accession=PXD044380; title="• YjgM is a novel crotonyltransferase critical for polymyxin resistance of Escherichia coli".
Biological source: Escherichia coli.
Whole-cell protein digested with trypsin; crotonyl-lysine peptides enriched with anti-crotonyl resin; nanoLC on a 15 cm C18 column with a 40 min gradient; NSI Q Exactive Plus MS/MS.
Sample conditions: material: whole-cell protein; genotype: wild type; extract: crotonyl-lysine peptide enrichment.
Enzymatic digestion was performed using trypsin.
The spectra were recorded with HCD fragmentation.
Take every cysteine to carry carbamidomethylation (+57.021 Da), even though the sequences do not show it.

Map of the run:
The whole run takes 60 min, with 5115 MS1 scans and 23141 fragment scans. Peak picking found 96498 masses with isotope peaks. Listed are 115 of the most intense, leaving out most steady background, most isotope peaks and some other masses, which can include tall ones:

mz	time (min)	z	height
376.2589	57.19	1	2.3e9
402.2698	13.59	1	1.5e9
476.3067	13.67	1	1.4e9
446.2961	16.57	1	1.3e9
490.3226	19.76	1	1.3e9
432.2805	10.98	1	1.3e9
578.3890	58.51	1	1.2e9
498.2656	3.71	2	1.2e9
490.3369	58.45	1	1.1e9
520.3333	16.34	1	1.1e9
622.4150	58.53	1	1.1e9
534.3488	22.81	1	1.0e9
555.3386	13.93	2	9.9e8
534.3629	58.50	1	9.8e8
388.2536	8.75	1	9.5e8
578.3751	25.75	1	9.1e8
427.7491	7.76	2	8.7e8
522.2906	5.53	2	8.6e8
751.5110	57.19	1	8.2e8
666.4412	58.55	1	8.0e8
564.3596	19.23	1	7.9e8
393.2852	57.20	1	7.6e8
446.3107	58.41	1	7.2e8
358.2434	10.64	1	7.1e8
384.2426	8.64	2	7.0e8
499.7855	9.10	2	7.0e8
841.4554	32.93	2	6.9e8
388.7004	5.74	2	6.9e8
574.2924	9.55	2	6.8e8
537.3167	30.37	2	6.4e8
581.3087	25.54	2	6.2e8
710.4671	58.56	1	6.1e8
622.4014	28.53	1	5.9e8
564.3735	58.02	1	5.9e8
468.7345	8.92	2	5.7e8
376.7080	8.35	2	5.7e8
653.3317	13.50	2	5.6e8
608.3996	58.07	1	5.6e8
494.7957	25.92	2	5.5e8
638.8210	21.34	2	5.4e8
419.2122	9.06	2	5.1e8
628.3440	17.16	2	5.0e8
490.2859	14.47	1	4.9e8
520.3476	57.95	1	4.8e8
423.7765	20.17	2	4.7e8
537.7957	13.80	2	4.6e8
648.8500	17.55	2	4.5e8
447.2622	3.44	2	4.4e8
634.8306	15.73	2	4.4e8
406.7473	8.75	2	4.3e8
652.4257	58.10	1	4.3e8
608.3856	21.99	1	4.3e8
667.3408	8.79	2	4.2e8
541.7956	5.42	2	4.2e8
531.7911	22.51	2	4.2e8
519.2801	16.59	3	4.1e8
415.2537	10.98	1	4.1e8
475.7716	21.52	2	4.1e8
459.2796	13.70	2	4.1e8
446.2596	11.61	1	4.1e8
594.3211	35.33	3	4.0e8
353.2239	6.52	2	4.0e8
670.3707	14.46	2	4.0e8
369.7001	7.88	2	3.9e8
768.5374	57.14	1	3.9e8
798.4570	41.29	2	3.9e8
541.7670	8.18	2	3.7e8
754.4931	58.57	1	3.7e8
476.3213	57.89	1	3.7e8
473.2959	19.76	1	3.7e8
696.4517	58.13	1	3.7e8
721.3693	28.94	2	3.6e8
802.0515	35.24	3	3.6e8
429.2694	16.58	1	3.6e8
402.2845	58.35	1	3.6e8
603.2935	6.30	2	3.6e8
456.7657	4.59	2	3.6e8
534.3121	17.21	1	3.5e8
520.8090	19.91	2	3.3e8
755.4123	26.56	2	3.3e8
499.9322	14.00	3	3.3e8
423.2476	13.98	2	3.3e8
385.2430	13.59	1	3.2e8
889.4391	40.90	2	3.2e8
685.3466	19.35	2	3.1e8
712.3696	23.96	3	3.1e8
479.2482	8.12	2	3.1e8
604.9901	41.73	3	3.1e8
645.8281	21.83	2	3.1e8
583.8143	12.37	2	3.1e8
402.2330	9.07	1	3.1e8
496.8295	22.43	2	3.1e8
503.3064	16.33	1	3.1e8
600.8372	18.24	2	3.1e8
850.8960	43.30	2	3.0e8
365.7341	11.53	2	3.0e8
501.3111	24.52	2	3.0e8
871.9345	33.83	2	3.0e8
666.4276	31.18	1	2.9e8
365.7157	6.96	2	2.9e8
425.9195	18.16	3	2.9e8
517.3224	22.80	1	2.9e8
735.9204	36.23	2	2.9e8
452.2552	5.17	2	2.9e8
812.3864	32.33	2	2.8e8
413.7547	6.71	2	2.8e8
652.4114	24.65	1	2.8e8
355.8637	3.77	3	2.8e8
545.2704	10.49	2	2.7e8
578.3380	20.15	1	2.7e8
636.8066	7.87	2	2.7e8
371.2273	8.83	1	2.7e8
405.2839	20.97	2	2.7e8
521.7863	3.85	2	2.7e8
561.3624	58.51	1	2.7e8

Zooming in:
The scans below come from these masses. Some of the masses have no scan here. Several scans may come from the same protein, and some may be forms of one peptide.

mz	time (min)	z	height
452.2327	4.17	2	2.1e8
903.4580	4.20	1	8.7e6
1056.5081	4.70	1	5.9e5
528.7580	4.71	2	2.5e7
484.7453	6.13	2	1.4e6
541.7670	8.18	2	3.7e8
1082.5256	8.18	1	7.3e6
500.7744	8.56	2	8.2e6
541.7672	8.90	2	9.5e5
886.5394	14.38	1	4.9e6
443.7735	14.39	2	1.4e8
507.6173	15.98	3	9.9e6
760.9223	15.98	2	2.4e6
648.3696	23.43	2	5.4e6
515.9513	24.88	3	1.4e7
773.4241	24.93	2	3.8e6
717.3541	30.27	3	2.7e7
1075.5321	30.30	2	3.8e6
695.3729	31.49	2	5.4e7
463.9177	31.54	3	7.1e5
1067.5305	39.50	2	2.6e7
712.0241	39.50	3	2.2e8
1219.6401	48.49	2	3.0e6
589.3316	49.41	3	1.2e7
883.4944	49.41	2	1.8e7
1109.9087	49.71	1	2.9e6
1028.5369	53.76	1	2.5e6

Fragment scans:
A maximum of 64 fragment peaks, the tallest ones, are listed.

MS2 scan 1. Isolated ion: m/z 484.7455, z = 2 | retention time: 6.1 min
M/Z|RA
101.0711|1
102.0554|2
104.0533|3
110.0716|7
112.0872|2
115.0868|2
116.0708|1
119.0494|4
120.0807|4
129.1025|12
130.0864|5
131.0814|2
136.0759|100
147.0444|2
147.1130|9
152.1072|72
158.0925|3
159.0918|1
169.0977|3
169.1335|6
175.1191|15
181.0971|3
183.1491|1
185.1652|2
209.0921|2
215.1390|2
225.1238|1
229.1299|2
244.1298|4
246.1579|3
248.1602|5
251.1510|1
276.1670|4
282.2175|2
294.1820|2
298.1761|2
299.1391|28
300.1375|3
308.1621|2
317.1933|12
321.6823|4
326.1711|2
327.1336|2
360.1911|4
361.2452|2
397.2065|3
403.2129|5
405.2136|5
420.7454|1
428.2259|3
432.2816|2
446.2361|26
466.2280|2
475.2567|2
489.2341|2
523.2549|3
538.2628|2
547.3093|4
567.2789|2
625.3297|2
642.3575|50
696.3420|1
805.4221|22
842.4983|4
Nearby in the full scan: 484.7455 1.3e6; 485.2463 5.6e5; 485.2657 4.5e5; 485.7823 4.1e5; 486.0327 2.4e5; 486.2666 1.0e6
Interpreted peaks:
  102.0554 imm(E)
  112.0872 imm(R-NH3)
  136.0759 imm(Y)
  158.0925 y1-NH3
  175.1191 y1
  229.1299 y2-NH3
  246.1579 y2
  298.1761 int. K(cr)E-CO
  299.1391 a2
  308.1621 int. K(cr)E-H2O
  317.1933 y3
  321.6823 y5++
  326.1711 int. K(cr)E
  327.1336 b2
  360.1911 int. YK(cr)
  397.2065 int. K(cr)EA
  403.2129 y6++
  428.2259 y4-H2O
  446.2361 y4
  489.2341 int. YK(cr)E
  523.2549 b3
  625.3297 y5-NH3
  642.3575 y5
  805.4221 y6
Peptide call: YYK(cr)EAAR - 0.90
Source protein: Small ribosomal subunit protein uS4 (rpsD, P0A7W0)

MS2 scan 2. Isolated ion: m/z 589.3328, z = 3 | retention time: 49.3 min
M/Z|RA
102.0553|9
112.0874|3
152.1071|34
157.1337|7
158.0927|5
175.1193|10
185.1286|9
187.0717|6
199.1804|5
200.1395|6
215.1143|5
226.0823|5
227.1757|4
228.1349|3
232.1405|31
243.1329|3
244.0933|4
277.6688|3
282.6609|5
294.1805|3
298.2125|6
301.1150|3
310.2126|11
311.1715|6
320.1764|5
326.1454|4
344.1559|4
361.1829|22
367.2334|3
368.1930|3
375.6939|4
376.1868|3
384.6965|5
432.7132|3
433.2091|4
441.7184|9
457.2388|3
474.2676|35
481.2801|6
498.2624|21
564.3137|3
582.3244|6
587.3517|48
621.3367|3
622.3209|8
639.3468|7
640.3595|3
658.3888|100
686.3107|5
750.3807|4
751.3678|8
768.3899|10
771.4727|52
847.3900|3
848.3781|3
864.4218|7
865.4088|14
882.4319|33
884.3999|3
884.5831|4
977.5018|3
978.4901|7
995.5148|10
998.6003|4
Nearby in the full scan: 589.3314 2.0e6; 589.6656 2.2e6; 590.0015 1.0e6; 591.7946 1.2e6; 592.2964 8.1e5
Interpreted peaks:
  102.0553 imm(E)
  112.0874 imm(R-NH3)
  157.1337 int. LA-CO
  158.0927 y1-NH3
  175.1193 y1
  185.1286 int. LA
  187.0717 int. GE
  199.1804 int. LL-CO
  200.1395 int. NL-CO
  215.1143 y2-NH3
  226.0823 int. EN-H2O
  227.1757 int. LL
  228.1349 int. NL
  232.1405 y2
  243.1329 int. LE
  244.0933 int. EN
  282.6609 b5-H2O++
  294.1805 y5++
  298.2125 int. LLA
  301.1150 int. GEN
  310.2126 b2
  311.1715 b6-H2O++
  320.1764 b6++
  344.1559 y3-NH3
  361.1829 y3
  367.2334 b3
  368.1930 int. K(cr)GN
  375.6939 b7-H2O++
  376.1868 b7-NH3++
  384.6965 b7++
  432.7132 b8-H2O++
  433.2091 b8-NH3++
  441.7184 b8++
  457.2388 y4-NH3
  474.2676 y4
  481.2801 b4
  498.2624 b9++
  582.3244 b5
  587.3517 y5
  621.3367 b6-H2O
  622.3209 b6-NH3
  639.3468 b6
  658.3888 y6
  750.3807 b7-H2O
  751.3678 b7-NH3
  768.3899 b7
  771.4727 y7
  864.4218 b8-H2O
  865.4088 b8-NH3
  882.4319 b8
  977.5018 b9-H2O
  978.4901 b9-NH3
  995.5148 b9
  998.6003 y9
Peptide call: LK(cr)GNTGENLLALLEGR - 0.99
Source protein: Small ribosomal subunit protein uS4 (rpsD, P0A7W0)

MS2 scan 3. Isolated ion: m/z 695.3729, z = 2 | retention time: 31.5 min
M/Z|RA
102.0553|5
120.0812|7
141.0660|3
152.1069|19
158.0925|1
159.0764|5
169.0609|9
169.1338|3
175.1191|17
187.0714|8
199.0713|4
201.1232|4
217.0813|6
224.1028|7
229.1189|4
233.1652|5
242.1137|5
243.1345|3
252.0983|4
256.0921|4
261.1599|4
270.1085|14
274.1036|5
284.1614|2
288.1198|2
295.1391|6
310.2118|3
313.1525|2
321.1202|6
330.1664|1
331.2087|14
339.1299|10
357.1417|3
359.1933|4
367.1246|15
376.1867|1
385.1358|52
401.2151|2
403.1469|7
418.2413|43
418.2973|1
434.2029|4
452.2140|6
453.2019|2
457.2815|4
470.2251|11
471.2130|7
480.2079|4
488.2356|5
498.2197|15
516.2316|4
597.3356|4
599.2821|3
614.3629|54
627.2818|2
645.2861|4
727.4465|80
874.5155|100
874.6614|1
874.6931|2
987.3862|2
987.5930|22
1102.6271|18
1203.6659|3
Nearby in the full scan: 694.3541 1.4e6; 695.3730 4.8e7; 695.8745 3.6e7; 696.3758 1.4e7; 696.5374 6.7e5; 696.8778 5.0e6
Interpreted peaks:
  102.0553 a1
  120.0812 imm(F)
  158.0925 y1-NH3
  159.0764 a2
  169.0609 b2-H2O
  175.1191 y1
  187.0714 b2
  199.0713 int. TD-H2O
  201.1232 int. DL-CO
  217.0813 int. TD
  229.1189 int. DL
  233.1652 int. LF-CO
  256.0921 int. GTD-H2O
  261.1599 int. LF
  270.1085 b3-H2O
  274.1036 int. GTD
  284.1614 int. K(cr)S
  288.1198 b3
  310.2118 int. LK(cr)
  330.1664 int. TDL
  331.2087 y3
  376.1867 int. DLF
  385.1358 b4-H2O
  401.2151 y4-NH3
  403.1469 b4
  418.2413 y4
  457.2815 int. FLK(cr)
  488.2356 a5
  498.2197 b5-H2O
  516.2316 b5
  597.3356 y5-NH3
  614.3629 y5
  645.2861 b6-H2O
  727.4465 y6
  874.5155 y7
  987.5930 y8
  1102.6271 y9
  1203.6659 y10
Peptide call: EGTDLFLK(cr)SGVR - 0.99
Source protein: Small ribosomal subunit protein uS4 (rpsD, P0A7W0)

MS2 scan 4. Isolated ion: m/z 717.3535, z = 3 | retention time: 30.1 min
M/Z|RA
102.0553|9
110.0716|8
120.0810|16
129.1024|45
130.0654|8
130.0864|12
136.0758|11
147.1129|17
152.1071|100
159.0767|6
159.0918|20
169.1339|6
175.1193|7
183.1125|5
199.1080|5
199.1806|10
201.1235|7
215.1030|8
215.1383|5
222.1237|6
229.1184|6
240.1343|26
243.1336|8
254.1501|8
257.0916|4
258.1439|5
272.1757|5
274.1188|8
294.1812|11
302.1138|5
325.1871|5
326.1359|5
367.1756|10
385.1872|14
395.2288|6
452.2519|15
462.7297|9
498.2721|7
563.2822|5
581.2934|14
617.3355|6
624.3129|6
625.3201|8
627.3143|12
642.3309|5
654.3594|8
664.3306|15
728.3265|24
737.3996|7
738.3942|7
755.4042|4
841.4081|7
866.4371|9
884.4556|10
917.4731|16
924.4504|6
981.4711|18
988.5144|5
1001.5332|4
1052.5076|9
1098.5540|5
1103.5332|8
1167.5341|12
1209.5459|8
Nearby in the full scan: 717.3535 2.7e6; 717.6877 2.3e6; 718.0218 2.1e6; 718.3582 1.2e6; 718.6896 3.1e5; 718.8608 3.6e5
Interpreted peaks:
  102.0553 a1
  120.0810 imm(F)
  129.1024 y1-H2O
  130.0864 y1-NH3
  147.1129 y1
  159.0767 int. GT
  159.0918 imm(W)
  199.1080 int. PT
  201.1235 int. EV-CO
  215.1030 int. VD
  215.1383 int. LE-CO
  229.1184 int. EV
  240.1343 b2-H2O
  243.1336 int. LE
  254.1501 int. GK(cr)
  258.1439 b2
  294.1812 y2
  325.1871 int. AGK(cr)
  367.1756 int. PTW-H2O
  385.1872 int. PTW
  395.2288 y3
  452.2519 y4
  462.7297 y7++
  498.2721 int. PTWL
  563.2822 y5-H2O
  581.2934 y5
  624.3129 b5-H2O
  627.3143 int. PTWLE
  642.3309 b5
  664.3306 y6-CH4SO
  728.3265 y6
  737.3996 b6-H2O
  755.4042 b6
  866.4371 b7-H2O
  884.4556 b7
  917.4731 y8-CH4SO
  924.4504 y7
  981.4711 y8
  988.5144 y9-CH4SO
  1052.5076 y9
  1098.5540 b9
  1103.5332 y10-CH4SO
  1167.5341 y10
Peptide call: EKPTWLEVDAGK(cr)M(ox)EGTFK - 0.99
Source protein: Small ribosomal subunit protein uS4 (rpsD, P0A7W0)

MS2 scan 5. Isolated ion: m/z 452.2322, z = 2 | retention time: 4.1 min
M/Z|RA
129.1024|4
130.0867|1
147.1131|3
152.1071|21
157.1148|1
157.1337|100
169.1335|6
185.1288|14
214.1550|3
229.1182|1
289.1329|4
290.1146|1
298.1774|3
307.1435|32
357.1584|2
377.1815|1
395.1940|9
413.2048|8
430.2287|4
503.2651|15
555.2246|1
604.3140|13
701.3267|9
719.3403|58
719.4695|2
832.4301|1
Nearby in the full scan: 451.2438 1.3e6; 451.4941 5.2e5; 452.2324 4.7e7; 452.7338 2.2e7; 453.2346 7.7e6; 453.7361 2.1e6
Interpreted peaks:
  129.1024 y1-H2O
  130.0867 y1-NH3
  147.1131 y1
  157.1337 a2
  185.1288 b2
  229.1182 int. ID
  289.1329 y2-H2O
  290.1146 y2-NH3
  298.1774 int. TK(cr)
  307.1435 y2
  357.1584 int. K(cr)C
  395.1940 int. DTK(cr)-H2O
  413.2048 int. DTK(cr)
  503.2651 y3
  604.3140 y4
  701.3267 y5-H2O
  719.3403 y5
  832.4301 y6
Peptide call: AIDTK(cr)CK - 0.99
Source protein: Small ribosomal subunit protein uS4 (rpsD, P0A7W0)

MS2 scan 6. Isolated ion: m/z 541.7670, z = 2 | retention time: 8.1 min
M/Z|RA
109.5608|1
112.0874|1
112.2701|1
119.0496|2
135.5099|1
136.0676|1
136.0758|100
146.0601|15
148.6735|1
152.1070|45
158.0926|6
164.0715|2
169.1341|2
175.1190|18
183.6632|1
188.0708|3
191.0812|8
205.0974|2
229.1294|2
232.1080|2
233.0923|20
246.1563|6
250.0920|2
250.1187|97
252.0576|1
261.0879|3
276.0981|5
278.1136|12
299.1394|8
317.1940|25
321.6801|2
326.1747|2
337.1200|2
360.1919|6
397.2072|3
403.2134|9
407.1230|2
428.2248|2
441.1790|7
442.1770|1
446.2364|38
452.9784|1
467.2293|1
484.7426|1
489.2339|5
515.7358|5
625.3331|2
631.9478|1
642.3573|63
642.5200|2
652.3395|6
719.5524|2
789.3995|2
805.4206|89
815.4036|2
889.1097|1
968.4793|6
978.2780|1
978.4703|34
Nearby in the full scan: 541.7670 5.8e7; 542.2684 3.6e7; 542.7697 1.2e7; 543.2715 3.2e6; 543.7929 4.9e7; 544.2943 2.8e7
Against scan 1, the neutral mass is about 114.04 Da heavier. The peaks in common include that scan's y1, y2, y3, y4, y5, y5++, y6 and y6++. Shifted by that mass: scan 1's b2 to 441.1790 (b3 here).
Interpreted peaks:
  112.0874 imm(R-NH3)
  136.0758 imm(Y)
  158.0926 y1-NH3
  175.1190 y1
  229.1294 y2-NH3
  246.1563 y2
  250.1187 a2
  261.0879 b2-NH3
  278.1136 b2
  317.1940 y3
  321.6801 y5++
  360.1919 int. YK(cr)
  397.2072 int. K(cr)EA
  403.2134 y6++
  428.2248 y4-H2O
  441.1790 b3
  446.2364 y4
  484.7426 y7++
  489.2339 int. YK(cr)E
  625.3331 y5-NH3
  642.3573 y5
  805.4206 y6
  968.4793 y7
Peptide call: NYYK(cr)EAAR - 0.99
Source protein: Small ribosomal subunit protein uS4 (rpsD, P0A7W0)

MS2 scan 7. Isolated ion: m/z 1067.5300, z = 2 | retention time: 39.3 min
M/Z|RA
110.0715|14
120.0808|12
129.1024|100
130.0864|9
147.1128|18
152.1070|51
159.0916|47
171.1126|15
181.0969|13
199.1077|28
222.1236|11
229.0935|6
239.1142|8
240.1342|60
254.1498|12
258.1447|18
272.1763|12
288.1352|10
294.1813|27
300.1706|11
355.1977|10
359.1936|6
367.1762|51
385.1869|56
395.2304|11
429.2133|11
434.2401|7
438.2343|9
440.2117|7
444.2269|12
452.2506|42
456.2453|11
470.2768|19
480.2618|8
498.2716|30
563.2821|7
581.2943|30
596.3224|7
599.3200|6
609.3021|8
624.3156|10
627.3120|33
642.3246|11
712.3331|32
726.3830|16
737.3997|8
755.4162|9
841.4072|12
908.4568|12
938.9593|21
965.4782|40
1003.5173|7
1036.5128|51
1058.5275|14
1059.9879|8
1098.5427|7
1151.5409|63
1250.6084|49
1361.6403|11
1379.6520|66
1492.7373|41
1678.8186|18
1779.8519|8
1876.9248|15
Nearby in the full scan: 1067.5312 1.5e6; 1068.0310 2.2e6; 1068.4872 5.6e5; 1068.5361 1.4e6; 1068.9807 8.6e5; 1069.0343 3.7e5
Against scan 4, the neutral mass is about 15.99 Da lighter. Shared peaks include scan 4's b5, b6, b9, y1, y2, y3, y4 and y5. Moved by the same mass: that scan's y6 to 712.3331, y7 to 908.4568, y8 to 965.4782, y9 to 1036.5128, y10 to 1151.5409.
Interpreted peaks:
  120.0808 imm(F)
  129.1024 y1-H2O
  130.0864 y1-NH3
  147.1128 y1
  159.0916 imm(W)
  171.1126 int. PT-CO
  181.0969 int. PT-H2O
  199.1077 int. PT
  240.1342 b2-H2O
  254.1498 int. GK(cr)
  258.1447 b2
  272.1763 int. WL-CO
  288.1352 int. TW
  294.1813 y2
  300.1706 int. WL
  355.1977 b3
  367.1762 int. PTW-H2O
  385.1869 int. PTW
  395.2304 y3
  429.2133 int. WLE
  434.2401 y4-H2O
  438.2343 b4-H2O
  440.2117 int. DAGK(cr)
  452.2506 y4
  456.2453 b4
  498.2716 int. PTWL
  563.2821 y5-H2O
  581.2943 y5
  624.3156 b5-H2O
  627.3120 int. PTWLE
  642.3246 b5
  712.3331 y6
  726.3830 int. PTWLEV
  737.3997 b6-H2O
  755.4162 b6
  908.4568 y7
  938.9593 y16++
  965.4782 y8
  1036.5128 y9
  1058.5275 p-H2O++
  1098.5427 b9
  1151.5409 y10
  1250.6084 y11
  1361.6403 y12-H2O
  1379.6520 y12
  1492.7373 y13
  1678.8186 y14
  1779.8519 y15
  1876.9248 y16
Peptide call: EKPTWLEVDAGK(cr)MEGTFK - 0.99
Source protein: Small ribosomal subunit protein uS4 (rpsD, P0A7W0)

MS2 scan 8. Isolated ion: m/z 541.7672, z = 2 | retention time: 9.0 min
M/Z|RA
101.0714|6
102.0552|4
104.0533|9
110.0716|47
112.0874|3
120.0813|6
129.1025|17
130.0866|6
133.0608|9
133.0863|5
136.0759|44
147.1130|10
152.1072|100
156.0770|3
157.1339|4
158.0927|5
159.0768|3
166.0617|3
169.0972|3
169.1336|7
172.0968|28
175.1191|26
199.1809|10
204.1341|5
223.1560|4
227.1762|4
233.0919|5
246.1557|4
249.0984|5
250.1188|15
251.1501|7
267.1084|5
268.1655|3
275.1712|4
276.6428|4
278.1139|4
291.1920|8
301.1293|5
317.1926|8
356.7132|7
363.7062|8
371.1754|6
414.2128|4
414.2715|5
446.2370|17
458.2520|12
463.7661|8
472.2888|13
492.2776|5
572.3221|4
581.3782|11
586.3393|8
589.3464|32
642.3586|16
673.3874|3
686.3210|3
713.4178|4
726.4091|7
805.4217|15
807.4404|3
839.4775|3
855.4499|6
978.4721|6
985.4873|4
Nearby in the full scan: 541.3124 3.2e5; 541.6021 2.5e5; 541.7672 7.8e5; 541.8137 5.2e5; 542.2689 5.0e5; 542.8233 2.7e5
The same precursor as scan 6. Shared peaks include that scan's b2, y1, y2, y3, y4, y5 and y6.
Interpreted peaks:
  102.0552 imm(E)
  112.0874 imm(R-NH3)
  136.0759 imm(Y)
  158.0927 y1-NH3
  175.1191 y1
  246.1557 y2
  250.1188 a2
  278.1139 b2
  317.1926 y3
  446.2370 y4
  642.3586 y5
  805.4217 y6
Peptide call: NYYK(cr)EAAR - 0.99
Source protein: Small ribosomal subunit protein uS4 (rpsD, P0A7W0)

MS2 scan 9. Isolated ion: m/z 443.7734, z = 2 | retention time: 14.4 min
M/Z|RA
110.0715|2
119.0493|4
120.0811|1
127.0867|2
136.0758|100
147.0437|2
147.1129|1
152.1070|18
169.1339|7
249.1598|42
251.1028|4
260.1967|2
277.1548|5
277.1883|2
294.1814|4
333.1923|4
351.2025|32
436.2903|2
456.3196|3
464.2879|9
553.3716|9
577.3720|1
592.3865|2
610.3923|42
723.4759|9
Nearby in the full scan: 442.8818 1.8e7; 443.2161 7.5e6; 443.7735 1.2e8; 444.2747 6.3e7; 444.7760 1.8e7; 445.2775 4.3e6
Interpreted peaks:
  136.0758 imm(Y)
  147.1129 y1
  249.1598 a2
  260.1967 y2
  277.1548 b2
  277.1883 y4++
  294.1814 int. PK(cr)
  351.2025 int. GPK(cr)
  456.3196 y3
  464.2879 int. LGPK(cr)
  553.3716 y4
  610.3923 y5
  723.4759 y6
Peptide call: YLGPK(cr)LK - 0.99
Source protein: Small ribosomal subunit protein uS4 (rpsD, P0A7W0)

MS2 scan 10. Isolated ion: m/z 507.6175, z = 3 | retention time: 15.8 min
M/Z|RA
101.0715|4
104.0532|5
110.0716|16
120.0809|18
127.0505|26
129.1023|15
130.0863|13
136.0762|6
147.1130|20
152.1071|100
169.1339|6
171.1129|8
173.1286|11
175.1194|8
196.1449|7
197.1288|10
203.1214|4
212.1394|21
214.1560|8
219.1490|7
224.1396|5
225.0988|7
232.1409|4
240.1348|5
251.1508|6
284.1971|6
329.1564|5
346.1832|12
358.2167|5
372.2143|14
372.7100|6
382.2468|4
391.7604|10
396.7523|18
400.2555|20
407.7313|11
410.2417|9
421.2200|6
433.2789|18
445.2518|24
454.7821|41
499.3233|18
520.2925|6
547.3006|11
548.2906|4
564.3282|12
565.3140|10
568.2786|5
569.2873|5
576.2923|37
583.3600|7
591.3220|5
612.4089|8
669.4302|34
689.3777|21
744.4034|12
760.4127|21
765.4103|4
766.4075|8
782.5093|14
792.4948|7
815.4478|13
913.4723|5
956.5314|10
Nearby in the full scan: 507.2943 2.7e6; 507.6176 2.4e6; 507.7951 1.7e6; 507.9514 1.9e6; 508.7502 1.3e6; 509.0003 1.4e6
Interpreted peaks:
  101.0715 a1
  104.0532 imm(M)
  110.0716 imm(H)
  175.1194 y1
  214.1560 a2
  224.1396 b2-H2O
  232.1409 y2
  329.1564 y3-NH3
  346.1832 y3
  372.2143 b6-H2O++
  372.7100 b6-NH3++
  407.7313 b7-H2O++
  410.2417 b4-H2O
  421.2200 int. SHK(cr)
  445.2518 y4
  547.3006 y9++
  565.3140 b5
  576.2923 y5
  689.3777 y6
  744.4034 b6-NH3
  760.4127 y7
  815.4478 b7-NH3
  956.5314 y8
Peptide call: QLVSHK(cr)AIMVNGR - 0.99
Source protein: Small ribosomal subunit protein uS4 (rpsD, P0A7W0)

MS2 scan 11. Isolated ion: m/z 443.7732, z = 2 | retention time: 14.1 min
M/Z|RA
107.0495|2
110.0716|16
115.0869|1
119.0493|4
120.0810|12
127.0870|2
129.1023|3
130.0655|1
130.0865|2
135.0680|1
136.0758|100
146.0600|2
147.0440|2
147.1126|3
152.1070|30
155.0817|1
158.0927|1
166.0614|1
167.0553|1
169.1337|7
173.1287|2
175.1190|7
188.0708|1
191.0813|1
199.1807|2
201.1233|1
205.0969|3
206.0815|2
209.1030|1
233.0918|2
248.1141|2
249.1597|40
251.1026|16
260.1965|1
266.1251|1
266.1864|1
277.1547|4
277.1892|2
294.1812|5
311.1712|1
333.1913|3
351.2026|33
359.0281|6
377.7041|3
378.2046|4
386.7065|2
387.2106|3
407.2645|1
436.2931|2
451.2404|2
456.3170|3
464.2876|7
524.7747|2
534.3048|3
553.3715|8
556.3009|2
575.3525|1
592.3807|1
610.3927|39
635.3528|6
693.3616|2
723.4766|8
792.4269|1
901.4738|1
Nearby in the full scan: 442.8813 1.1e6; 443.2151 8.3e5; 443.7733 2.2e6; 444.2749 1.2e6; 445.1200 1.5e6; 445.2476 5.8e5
Same precursor as scan 9 and at about the same time. The peaks in common include that scan's b2, y1, y2, y3, y4, y4++, y5 and y6.
Interpreted peaks:
  127.0870 int. GP-CO
  129.1023 y1-H2O
  130.0865 y1-NH3
  136.0758 imm(Y)
  147.1126 y1
  155.0817 int. GP
  249.1597 a2
  260.1965 y2
  266.1864 int. PK(cr)-CO
  277.1547 b2
  277.1892 y4++
  294.1812 int. PK(cr)
  351.2026 int. GPK(cr)
  407.2645 int. PK(cr)L
  456.3170 y3
  464.2876 int. LGPK(cr)
  553.3715 y4
  610.3927 y5
  723.4766 y6
Peptide call: YLGPK(cr)LK - 0.99
Source protein: Small ribosomal subunit protein uS4 (rpsD, P0A7W0)

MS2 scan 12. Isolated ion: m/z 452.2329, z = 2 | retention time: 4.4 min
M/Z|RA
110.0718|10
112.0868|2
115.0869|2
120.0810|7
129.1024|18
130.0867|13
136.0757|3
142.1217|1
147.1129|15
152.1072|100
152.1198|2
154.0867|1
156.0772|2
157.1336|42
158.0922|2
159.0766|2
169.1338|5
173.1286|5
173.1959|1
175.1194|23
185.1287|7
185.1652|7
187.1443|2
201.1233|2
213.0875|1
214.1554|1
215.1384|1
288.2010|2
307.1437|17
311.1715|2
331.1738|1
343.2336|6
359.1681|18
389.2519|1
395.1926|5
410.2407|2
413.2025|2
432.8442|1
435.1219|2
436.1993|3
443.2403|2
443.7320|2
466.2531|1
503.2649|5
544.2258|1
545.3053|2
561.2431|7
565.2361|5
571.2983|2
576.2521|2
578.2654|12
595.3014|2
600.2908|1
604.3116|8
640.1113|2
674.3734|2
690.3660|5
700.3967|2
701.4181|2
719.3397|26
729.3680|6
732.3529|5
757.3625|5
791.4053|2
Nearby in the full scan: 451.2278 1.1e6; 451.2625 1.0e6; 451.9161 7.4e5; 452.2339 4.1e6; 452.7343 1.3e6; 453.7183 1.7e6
Same precursor as scan 5 and at about the same time. Shared peaks include that scan's b2, y1, y2, y3, y4 and y5.
Interpreted peaks:
  129.1024 y1-H2O
  130.0867 y1-NH3
  147.1129 y1
  157.1336 a2
  185.1287 b2
  307.1437 y2
  395.1926 int. DTK(cr)-H2O
  413.2025 int. DTK(cr)
  503.2649 y3
  604.3116 y4
  719.3397 y5
  757.3625 b6
Peptide call: AIDTK(cr)CK - 0.99
Source protein: Small ribosomal subunit protein uS4 (rpsD, P0A7W0)

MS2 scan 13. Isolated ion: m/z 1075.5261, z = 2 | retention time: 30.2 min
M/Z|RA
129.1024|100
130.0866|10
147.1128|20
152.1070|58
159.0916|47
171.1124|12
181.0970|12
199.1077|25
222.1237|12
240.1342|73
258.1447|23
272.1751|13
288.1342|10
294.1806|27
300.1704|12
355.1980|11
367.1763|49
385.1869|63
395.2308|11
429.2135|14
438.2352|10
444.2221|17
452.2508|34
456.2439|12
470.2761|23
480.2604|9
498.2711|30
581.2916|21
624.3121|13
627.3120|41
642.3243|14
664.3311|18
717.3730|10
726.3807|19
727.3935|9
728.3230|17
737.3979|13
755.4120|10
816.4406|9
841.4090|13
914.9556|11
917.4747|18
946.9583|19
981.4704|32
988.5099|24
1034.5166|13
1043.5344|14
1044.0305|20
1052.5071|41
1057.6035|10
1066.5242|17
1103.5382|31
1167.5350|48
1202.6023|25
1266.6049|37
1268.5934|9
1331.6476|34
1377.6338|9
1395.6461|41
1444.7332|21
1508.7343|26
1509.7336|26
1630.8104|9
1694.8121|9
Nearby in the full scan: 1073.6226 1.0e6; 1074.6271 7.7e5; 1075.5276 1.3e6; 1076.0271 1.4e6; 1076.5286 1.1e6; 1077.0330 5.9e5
Same neutral mass as scan 4, at another charge and at about the same time. Shared peaks include scan 4's y2, y3, y4, y5, y6, y8, y9 and y10.
Interpreted peaks:
  129.1024 y1-H2O
  130.0866 y1-NH3
  147.1128 y1
  159.0916 imm(W)
  171.1124 int. PT-CO
  181.0970 int. PT-H2O
  199.1077 int. PT
  240.1342 b2-H2O
  258.1447 b2
  272.1751 int. WL-CO
  288.1342 int. TW
  294.1806 y2
  300.1704 int. WL
  355.1980 b3
  367.1763 int. PTW-H2O
  385.1869 int. PTW
  395.2308 y3
  429.2135 int. WLE
  438.2352 b4-H2O
  452.2508 y4
  456.2439 b4
  498.2711 int. PTWL
  581.2916 y5
  624.3121 b5-H2O
  627.3120 int. PTWLE
  642.3243 b5
  664.3311 y6-CH4SO
  726.3807 int. PTWLEV
  728.3230 y6
  737.3979 b6-H2O
  755.4120 b6
  914.9556 y16-CH4SO++
  917.4747 y8-CH4SO
  946.9583 y16++
  981.4704 y8
  988.5099 y9-CH4SO
  1043.5344 p-CH4SO++
  1044.0305 p-CH4SO++ isotope
  1052.5071 y9
  1066.5242 p-H2O++
  1103.5382 y10-CH4SO
  1167.5350 y10
  1202.6023 y11-CH4SO
  1266.6049 y11
  1331.6476 y12-CH4SO
  1377.6338 y12-H2O
  1395.6461 y12
  1444.7332 y13-CH4SO
  1508.7343 y13
  1509.7336 y13 isotope
  1630.8104 y14-CH4SO
  1694.8121 y14
Peptide call: EKPTWLEVDAGK(cr)M(ox)EGTFK - 0.99
Source protein: Small ribosomal subunit protein uS4 (rpsD, P0A7W0)

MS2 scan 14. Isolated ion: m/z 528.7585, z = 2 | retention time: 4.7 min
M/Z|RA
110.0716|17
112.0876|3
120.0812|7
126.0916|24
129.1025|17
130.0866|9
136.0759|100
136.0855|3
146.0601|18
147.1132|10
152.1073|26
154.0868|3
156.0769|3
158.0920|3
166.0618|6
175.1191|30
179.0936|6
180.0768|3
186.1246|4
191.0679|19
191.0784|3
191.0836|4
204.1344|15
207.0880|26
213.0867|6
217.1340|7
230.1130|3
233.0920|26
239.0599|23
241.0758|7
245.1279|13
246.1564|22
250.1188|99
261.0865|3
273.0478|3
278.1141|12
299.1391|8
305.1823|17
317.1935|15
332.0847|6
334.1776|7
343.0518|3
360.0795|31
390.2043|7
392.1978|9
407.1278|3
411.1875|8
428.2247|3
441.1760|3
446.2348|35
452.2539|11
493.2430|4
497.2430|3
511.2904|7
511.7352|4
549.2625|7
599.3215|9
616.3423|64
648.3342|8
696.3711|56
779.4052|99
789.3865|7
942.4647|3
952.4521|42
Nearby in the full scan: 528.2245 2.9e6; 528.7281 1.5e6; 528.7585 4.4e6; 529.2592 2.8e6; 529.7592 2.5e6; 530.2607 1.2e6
Relative to scan 6, this peptide measures about 26.02 Da lighter. The peaks in common include that scan's b2, b3, y1, y2, y3 and y4. Shifted by that mass, divided by the ion's charge: scan 6's y5 to 616.3423, y6 to 779.4052, y6++ to 390.2043, y7 to 942.4647.
Interpreted peaks:
  112.0876 imm(R-NH3)
  126.0916 imm(K(ac)-NH3)
  136.0759 imm(Y)
  158.0920 y1-NH3
  175.1191 y1
  246.1564 y2
  250.1188 a2
  261.0865 b2-NH3
  278.1141 b2
  317.1935 y3
  334.1776 int. YK(ac)
  390.2043 y6++
  428.2247 y4-H2O
  441.1760 b3
  446.2348 y4
  497.2430 int. YYK(ac)
  599.3215 y5-NH3
  616.3423 y5
  779.4052 y6
  942.4647 y7
Peptide call: NYYK(ac)EAAR - 0.90
Source protein: Small ribosomal subunit protein uS4 (rpsD, P0A7W0)

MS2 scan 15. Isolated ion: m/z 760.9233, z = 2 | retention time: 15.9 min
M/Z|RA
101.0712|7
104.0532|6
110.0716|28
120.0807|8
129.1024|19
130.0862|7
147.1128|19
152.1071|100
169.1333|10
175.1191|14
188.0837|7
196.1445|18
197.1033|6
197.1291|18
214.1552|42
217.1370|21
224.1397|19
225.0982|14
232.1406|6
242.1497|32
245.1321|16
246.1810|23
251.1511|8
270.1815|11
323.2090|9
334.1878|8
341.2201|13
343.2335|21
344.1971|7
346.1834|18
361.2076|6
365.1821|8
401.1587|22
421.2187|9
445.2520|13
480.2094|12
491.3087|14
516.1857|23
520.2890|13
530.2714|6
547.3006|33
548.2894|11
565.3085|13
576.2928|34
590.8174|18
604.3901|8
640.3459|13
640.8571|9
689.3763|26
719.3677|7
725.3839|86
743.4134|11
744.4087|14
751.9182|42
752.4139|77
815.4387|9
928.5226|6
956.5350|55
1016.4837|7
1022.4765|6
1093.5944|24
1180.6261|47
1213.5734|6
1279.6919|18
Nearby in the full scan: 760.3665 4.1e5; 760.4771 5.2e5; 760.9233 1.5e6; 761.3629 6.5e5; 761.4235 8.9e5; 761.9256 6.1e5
The same neutral mass as scan 10, in a different charge state and at about the same time. Shared peaks include scan 10's y1, y2, y3, y4, y5, y6, y8 and y9++.
Interpreted peaks:
  101.0712 a1
  104.0532 imm(M)
  110.0716 imm(H)
  175.1191 y1
  197.1033 int. SH-CO
  214.1552 a2
  217.1370 int. IM-CO
  224.1397 b2-H2O
  225.0982 int. SH
  232.1406 y2
  242.1497 b2
  245.1321 int. IM
  323.2090 b3-H2O
  334.1878 int. HK(cr)
  341.2201 b3
  346.1834 y3
  421.2187 int. SHK(cr)
  445.2520 y4
  520.2890 int. VSHK(cr)
  547.3006 y9++
  565.3085 b5
  576.2928 y5
  590.8174 y10++
  640.3459 y11++
  689.3763 y6
  743.4134 b6-H2O
  744.4087 b6-NH3
  751.9182 p-H2O++
  752.4139 p-NH3++
  815.4387 b7-NH3
  928.5226 b8-NH3
  956.5350 y8
  1093.5944 y9
  1180.6261 y10
  1279.6919 y11
Peptide call: QLVSHK(cr)AIMVNGR - 0.99
Source protein: Small ribosomal subunit protein uS4 (rpsD, P0A7W0)

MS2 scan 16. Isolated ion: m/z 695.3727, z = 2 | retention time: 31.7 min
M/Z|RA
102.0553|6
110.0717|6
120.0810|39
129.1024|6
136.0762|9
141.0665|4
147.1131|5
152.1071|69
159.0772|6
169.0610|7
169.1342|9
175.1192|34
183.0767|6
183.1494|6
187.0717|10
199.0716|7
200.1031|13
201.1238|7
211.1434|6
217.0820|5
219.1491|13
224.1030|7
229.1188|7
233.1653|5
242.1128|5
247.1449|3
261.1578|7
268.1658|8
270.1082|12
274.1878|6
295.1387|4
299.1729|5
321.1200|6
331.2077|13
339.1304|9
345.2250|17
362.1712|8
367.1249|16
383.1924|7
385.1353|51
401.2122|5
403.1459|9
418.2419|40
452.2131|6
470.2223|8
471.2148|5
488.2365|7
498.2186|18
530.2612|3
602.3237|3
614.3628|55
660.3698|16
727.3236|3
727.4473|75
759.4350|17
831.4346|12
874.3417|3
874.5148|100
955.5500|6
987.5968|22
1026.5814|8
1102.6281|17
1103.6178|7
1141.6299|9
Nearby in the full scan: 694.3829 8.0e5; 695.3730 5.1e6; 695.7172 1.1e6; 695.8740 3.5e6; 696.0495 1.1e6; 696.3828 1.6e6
Same precursor as scan 3 and at about the same time. Shared peaks include scan 3's y1, y3, y4, y5, y6, y7, y8 and y9.
Interpreted peaks:
  102.0553 a1
  120.0810 imm(F)
  159.0772 a2
  169.0610 b2-H2O
  175.1192 y1
  187.0717 b2
  199.0716 int. TD-H2O
  201.1238 int. DL-CO
  217.0820 int. TD
  229.1188 int. DL
  233.1653 int. LF-CO
  261.1578 int. LF
  270.1082 b3-H2O
  274.1878 y2
  331.2077 y3
  385.1353 b4-H2O
  401.2122 y4-NH3
  403.1459 b4
  418.2419 y4
  498.2186 b5-H2O
  614.3628 y5
  727.4473 y6
  874.5148 y7
  987.5968 y8
  1102.6281 y9
Peptide call: EGTDLFLK(cr)SGVR - 0.99
Source protein: Small ribosomal subunit protein uS4 (rpsD, P0A7W0)

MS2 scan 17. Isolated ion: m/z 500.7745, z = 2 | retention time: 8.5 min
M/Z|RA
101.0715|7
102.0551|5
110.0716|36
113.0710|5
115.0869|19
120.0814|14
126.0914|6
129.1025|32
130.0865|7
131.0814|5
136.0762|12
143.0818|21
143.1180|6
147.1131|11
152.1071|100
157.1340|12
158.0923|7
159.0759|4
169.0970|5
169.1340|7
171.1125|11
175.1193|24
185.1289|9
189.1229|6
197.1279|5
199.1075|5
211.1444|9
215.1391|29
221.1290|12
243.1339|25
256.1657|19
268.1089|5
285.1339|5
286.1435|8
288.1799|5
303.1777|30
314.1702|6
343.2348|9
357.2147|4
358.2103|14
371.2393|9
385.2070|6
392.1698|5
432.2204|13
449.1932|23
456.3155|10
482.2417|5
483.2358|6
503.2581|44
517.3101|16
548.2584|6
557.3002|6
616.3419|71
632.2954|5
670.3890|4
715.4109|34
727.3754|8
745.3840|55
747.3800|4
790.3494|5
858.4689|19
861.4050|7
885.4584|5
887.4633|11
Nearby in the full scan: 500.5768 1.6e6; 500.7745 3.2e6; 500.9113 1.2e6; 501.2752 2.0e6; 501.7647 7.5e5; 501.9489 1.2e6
Interpreted peaks:
  101.0715 imm(Q)
  102.0551 imm(E)
  115.0869 a2
  143.0818 b2
  158.0923 y1-NH3
  175.1193 y1
  256.1657 b3
  303.1777 y2
  314.1702 int. ALE
  357.2147 a4
  385.2070 b4
  432.2204 y3
  503.2581 y4
  616.3419 y5
  727.3754 y6-H2O
  745.3840 y6
  858.4689 y7
Peptide call: AALELAEQR - 0.99
Source protein: Small ribosomal subunit protein uS4 (rpsD, P0A7W0)

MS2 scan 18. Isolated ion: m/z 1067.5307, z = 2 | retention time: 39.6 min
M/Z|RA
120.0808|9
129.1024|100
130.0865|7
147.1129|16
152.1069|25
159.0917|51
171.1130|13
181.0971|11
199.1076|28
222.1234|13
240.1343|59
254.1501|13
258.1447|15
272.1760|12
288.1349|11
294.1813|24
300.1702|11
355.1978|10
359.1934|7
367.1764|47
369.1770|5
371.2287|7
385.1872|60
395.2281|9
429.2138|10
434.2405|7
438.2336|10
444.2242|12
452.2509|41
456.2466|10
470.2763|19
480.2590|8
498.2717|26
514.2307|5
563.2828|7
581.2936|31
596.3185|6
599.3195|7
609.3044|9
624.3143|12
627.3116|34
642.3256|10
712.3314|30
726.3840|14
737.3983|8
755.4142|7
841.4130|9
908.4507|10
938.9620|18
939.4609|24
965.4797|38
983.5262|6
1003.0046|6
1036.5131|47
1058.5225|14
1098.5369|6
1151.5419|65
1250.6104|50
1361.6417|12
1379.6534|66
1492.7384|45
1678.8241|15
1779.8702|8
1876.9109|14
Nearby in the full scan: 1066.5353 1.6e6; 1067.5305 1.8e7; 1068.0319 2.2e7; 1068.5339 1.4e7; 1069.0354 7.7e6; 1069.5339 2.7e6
The same precursor as scan 7 and at about the same time. Shared peaks include that scan's y10, y11, y12, y13, y14, y15, y16 and y16++.
Interpreted peaks:
  120.0808 imm(F)
  129.1024 y1-H2O
  130.0865 y1-NH3
  147.1129 y1
  159.0917 imm(W)
  171.1130 int. PT-CO
  181.0971 int. PT-H2O
  199.1076 int. PT
  240.1343 b2-H2O
  254.1501 int. GK(cr)
  258.1447 b2
  272.1760 int. WL-CO
  288.1349 int. TW
  294.1813 y2
  300.1702 int. WL
  355.1978 b3
  367.1764 int. PTW-H2O
  385.1872 int. PTW
  395.2281 y3
  429.2138 int. WLE
  434.2405 y4-H2O
  438.2336 b4-H2O
  452.2509 y4
  456.2466 b4
  498.2717 int. PTWL
  514.2307 int. GK(cr)ME
  563.2828 y5-H2O
  581.2936 y5
  624.3143 b5-H2O
  627.3116 int. PTWLE
  642.3256 b5
  712.3314 y6
  726.3840 int. PTWLEV
  737.3983 b6-H2O
  755.4142 b6
  908.4507 y7
  938.9620 y16++
  939.4609 y16++ isotope
  965.4797 y8
  983.5262 b8
  1003.0046 y17++
  1036.5131 y9
  1058.5225 p-H2O++
  1098.5369 b9
  1151.5419 y10
  1250.6104 y11
  1361.6417 y12-H2O
  1379.6534 y12
  1492.7384 y13
  1678.8241 y14
  1779.8702 y15
  1876.9109 y16
Peptide call: EKPTWLEVDAGK(cr)MEGTFK - 0.99
Source protein: Small ribosomal subunit protein uS4 (rpsD, P0A7W0)

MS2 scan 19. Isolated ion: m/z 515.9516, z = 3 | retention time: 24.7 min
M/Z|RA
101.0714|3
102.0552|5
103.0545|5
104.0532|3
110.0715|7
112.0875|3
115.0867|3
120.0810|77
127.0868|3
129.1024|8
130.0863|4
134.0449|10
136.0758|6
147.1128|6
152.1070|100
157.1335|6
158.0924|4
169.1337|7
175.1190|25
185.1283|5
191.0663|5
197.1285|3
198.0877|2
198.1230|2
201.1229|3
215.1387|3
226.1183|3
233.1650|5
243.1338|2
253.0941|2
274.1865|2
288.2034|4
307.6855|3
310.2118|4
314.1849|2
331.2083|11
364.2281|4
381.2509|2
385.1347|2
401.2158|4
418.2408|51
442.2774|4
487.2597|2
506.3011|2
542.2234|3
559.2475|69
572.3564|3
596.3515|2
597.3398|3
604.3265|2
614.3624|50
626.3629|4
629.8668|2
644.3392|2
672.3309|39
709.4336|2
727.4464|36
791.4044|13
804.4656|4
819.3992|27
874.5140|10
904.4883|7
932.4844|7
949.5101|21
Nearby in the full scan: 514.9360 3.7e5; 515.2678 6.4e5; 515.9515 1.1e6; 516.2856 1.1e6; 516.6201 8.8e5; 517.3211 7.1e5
Compared with scan 3, this peptide measures about 156.10 Da heavier. Shared peaks include scan 3's y1, y3, y4, y5, y6 and y7. Shifted by that mass: that scan's b4 to 559.2475 (b5 here), b5 to 672.3309 (b6 here).
Interpreted peaks:
  102.0552 imm(E)
  112.0875 imm(R-NH3)
  120.0810 imm(F)
  158.0924 y1-NH3
  175.1190 y1
  274.1865 y2
  307.6855 y5++
  310.2118 int. LK(cr)
  314.1849 y3-NH3
  331.2083 y3
  364.2281 y6++
  401.2158 y4-NH3
  418.2408 y4
  542.2234 b5-NH3
  559.2475 b5
  596.3515 y5-H2O
  597.3398 y5-NH3
  614.3624 y5
  644.3392 a6
  672.3309 b6
  709.4336 y6-H2O
  727.4464 y6
  791.4044 a7
  819.3992 b7
  874.5140 y7
  904.4883 a8
  932.4844 b8
Peptide call: REGTDLFLK(cr)SGVR - 0.99
Source protein: Small ribosomal subunit protein uS4 (rpsD, P0A7W0)

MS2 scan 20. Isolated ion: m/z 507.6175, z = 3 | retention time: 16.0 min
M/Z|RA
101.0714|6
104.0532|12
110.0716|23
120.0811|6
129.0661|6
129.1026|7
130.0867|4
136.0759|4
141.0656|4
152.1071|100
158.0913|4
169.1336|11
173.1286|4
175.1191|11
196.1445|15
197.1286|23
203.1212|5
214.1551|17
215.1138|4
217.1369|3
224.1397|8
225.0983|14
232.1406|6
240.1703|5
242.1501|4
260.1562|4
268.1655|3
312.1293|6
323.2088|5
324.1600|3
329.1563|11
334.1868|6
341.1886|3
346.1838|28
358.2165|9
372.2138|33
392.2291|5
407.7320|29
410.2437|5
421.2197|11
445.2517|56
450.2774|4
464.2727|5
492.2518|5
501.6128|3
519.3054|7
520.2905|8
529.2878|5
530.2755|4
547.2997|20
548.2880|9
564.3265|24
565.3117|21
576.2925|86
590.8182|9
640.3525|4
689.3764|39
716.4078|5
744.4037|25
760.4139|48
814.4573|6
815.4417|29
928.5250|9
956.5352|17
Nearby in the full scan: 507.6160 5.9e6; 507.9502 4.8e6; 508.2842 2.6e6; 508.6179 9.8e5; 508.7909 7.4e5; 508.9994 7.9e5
The same precursor as scan 10 and at about the same time. Recurring here: that scan's y2, y3, y4, y5, y6, y7, y8 and y9++.
Interpreted peaks:
  101.0714 a1
  104.0532 imm(M)
  110.0716 imm(H)
  158.0913 y1-NH3
  175.1191 y1
  214.1551 a2
  215.1138 y2-NH3
  224.1397 b2-H2O
  225.0983 int. SH
  232.1406 y2
  240.1703 int. K(cr)A-CO
  242.1501 b2
  268.1655 int. K(cr)A
  323.2088 b3-H2O
  329.1563 y3-NH3
  334.1868 int. HK(cr)
  346.1838 y3
  372.2138 b6-H2O++
  407.7320 b7-H2O++
  410.2437 b4-H2O
  421.2197 int. SHK(cr)
  445.2517 y4
  464.2727 b8-H2O++
  501.6128 p-H2O+++
  520.2905 int. VSHK(cr)
  547.2997 y9++
  548.2880 b5-NH3
  565.3117 b5
  576.2925 y5
  590.8182 y10++
  640.3525 y11++
  689.3764 y6
  744.4037 b6-NH3
  760.4139 y7
  814.4573 b7-H2O
  815.4417 b7-NH3
  928.5250 b8-NH3
  956.5352 y8
Peptide call: QLVSHK(cr)AIMVNGR - 0.99
Source protein: Small ribosomal subunit protein uS4 (rpsD, P0A7W0)

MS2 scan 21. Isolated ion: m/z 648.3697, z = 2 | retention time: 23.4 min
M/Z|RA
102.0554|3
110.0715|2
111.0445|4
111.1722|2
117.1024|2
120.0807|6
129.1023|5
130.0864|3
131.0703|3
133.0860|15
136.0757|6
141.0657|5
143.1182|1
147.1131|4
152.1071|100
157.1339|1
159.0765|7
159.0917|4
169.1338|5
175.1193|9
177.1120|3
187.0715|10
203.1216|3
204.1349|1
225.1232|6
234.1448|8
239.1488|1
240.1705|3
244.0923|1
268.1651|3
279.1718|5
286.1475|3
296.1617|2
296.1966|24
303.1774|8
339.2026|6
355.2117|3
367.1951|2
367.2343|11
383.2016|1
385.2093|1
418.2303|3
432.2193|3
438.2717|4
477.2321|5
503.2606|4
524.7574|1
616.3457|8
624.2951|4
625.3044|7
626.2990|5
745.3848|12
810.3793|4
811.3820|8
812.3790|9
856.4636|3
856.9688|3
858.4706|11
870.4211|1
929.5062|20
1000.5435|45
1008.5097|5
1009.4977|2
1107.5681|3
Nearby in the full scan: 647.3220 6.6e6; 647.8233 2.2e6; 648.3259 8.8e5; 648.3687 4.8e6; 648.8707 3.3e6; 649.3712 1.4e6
Compared with scan 17, this peptide measures about 295.19 Da heavier. Shared peaks include scan 17's y1, y2, y3, y4, y5, y6 and y7. Moved by the same mass: that scan's b2 to 438.2717 (b4 here).
Interpreted peaks:
  102.0554 imm(E)
  175.1193 y1
  279.1718 b2-NH3
  296.1966 b2
  303.1774 y2
  339.2026 int. K(cr)AA
  367.2343 b3
  385.2093 int. AALE
  432.2193 y3
  438.2717 b4
  503.2606 y4
  616.3457 y5
  745.3848 y6
  858.4706 y7
  929.5062 y8
  1000.5435 y9
Peptide call: VK(cr)AALELAEQR - 0.99
Source protein: Small ribosomal subunit protein uS4 (rpsD, P0A7W0)

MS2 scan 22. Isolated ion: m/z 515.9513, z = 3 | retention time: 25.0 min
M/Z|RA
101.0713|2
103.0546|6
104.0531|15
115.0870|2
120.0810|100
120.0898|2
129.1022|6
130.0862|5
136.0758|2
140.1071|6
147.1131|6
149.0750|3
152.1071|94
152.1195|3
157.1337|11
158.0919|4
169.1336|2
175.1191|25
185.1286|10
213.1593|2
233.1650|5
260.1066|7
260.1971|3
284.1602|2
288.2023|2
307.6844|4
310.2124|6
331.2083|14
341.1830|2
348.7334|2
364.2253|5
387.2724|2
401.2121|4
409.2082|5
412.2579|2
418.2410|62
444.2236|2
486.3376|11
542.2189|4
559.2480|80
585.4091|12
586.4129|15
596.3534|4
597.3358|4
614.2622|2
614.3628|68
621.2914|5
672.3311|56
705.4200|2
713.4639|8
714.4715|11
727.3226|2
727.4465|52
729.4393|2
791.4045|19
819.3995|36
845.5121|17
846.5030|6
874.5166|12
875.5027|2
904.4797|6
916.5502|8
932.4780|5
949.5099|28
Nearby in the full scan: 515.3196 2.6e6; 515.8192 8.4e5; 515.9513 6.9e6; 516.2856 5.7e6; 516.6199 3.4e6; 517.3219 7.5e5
Same precursor as scan 19 and at about the same time. Shared peaks include scan 19's y1, y3, y4, y5, y5++, y6, y6++ and y7.
Interpreted peaks:
  120.0810 imm(F)
  158.0919 y1-NH3
  175.1191 y1
  284.1602 int. K(cr)S
  307.6844 y5++
  310.2124 int. LK(cr)
  331.2083 y3
  341.1830 int. K(cr)SG
  364.2253 y6++
  401.2121 y4-NH3
  418.2410 y4
  444.2236 b4
  542.2189 b5-NH3
  559.2480 b5
  596.3534 y5-H2O
  597.3358 y5-NH3
  614.3628 y5
  672.3311 b6
  727.4465 y6
  791.4045 a7
  819.3995 b7
  874.5166 y7
  932.4780 b8
Peptide call: REGTDLFLK(cr)SGVR - 0.99
Source protein: Small ribosomal subunit protein uS4 (rpsD, P0A7W0)
Another precursor seems to contribute: LAMQVVVLR [z=2] - b2 185.1286, y2 288.2023, y3 387.2724, y4 486.3376, y5 585.4091, y6 713.4639

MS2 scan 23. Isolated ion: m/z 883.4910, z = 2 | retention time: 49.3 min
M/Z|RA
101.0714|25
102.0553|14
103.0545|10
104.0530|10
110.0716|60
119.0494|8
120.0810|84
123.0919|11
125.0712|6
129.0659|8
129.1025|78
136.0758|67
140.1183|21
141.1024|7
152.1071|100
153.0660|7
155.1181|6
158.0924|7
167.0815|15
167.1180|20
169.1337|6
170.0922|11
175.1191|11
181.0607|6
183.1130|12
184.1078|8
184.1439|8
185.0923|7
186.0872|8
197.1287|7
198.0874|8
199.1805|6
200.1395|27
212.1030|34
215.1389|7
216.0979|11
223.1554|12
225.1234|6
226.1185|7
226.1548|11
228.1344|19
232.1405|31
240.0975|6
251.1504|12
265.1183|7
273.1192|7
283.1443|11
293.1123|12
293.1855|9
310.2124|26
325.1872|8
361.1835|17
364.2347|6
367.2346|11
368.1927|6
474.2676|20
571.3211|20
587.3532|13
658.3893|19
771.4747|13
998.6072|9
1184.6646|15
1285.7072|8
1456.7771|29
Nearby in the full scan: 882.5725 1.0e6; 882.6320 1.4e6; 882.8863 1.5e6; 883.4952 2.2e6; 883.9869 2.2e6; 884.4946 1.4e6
The same neutral mass as scan 2, in a different charge state and at about the same time. Shared peaks include scan 2's y1, y2, y3, y4, y5, y6, y7 and y9.
Interpreted peaks:
  102.0553 imm(E)
  158.0924 y1-NH3
  175.1191 y1
  232.1405 y2
  273.1192 int. GNT
  293.1855 b2-NH3
  310.2124 b2
  361.1835 y3
  367.2346 b3
  368.1927 int. K(cr)GN
  474.2676 y4
  587.3532 y5
  658.3893 y6
  771.4747 y7
  998.6072 y9
  1184.6646 y11
  1285.7072 y12
  1456.7771 y14
Peptide call: LK(cr)GNTGENLLALLEGR - 0.99
Source protein: Small ribosomal subunit protein uS4 (rpsD, P0A7W0)

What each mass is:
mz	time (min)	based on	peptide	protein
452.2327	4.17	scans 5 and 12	AIDTK(cr)CK	rpsD
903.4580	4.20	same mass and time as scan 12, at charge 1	AIDTK(cr)CK	rpsD
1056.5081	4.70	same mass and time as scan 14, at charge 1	NYYK(ac)EAAR	rpsD
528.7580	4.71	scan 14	NYYK(ac)EAAR	rpsD
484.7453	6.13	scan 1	YYK(cr)EAAR	rpsD
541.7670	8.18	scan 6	NYYK(cr)EAAR	rpsD
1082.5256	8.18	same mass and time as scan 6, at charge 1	NYYK(cr)EAAR	rpsD
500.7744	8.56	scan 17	AALELAEQR	rpsD
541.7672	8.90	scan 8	NYYK(cr)EAAR	rpsD
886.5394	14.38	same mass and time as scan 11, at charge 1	YLGPK(cr)LK	rpsD
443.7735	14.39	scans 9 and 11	YLGPK(cr)LK	rpsD
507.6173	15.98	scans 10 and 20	QLVSHK(cr)AIMVNGR	rpsD
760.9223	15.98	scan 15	QLVSHK(cr)AIMVNGR	rpsD
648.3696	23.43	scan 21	VK(cr)AALELAEQR	rpsD
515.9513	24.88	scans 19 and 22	REGTDLFLK(cr)SGVR	rpsD
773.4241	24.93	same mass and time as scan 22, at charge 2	REGTDLFLK(cr)SGVR	rpsD
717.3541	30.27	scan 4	EKPTWLEVDAGK(cr)M(ox)EGTFK	rpsD
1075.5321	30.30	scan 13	EKPTWLEVDAGK(cr)M(ox)EGTFK	rpsD
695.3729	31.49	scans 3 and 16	EGTDLFLK(cr)SGVR	rpsD
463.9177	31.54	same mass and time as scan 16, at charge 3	EGTDLFLK(cr)SGVR	rpsD
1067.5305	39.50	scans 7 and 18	EKPTWLEVDAGK(cr)MEGTFK	rpsD
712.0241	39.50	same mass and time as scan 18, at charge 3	EKPTWLEVDAGK(cr)MEGTFK	rpsD
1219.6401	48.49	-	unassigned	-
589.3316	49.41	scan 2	LK(cr)GNTGENLLALLEGR	rpsD
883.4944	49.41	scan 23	LK(cr)GNTGENLLALLEGR	rpsD
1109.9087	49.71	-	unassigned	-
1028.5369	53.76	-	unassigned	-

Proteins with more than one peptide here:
- Scans 1, 2, 3, 4, 5, 6, 7, 8, 9, 10, 11, 12, 13, 14, 15, 16, 17, 18, 19, 20, 21, 22 and 23: 11 peptides of Small ribosomal subunit protein uS4 (rpsD, P0A7W0). These scans cover residues 4-10, 14-33, 74-97, 116-128 and 155-183 of its 206 residues.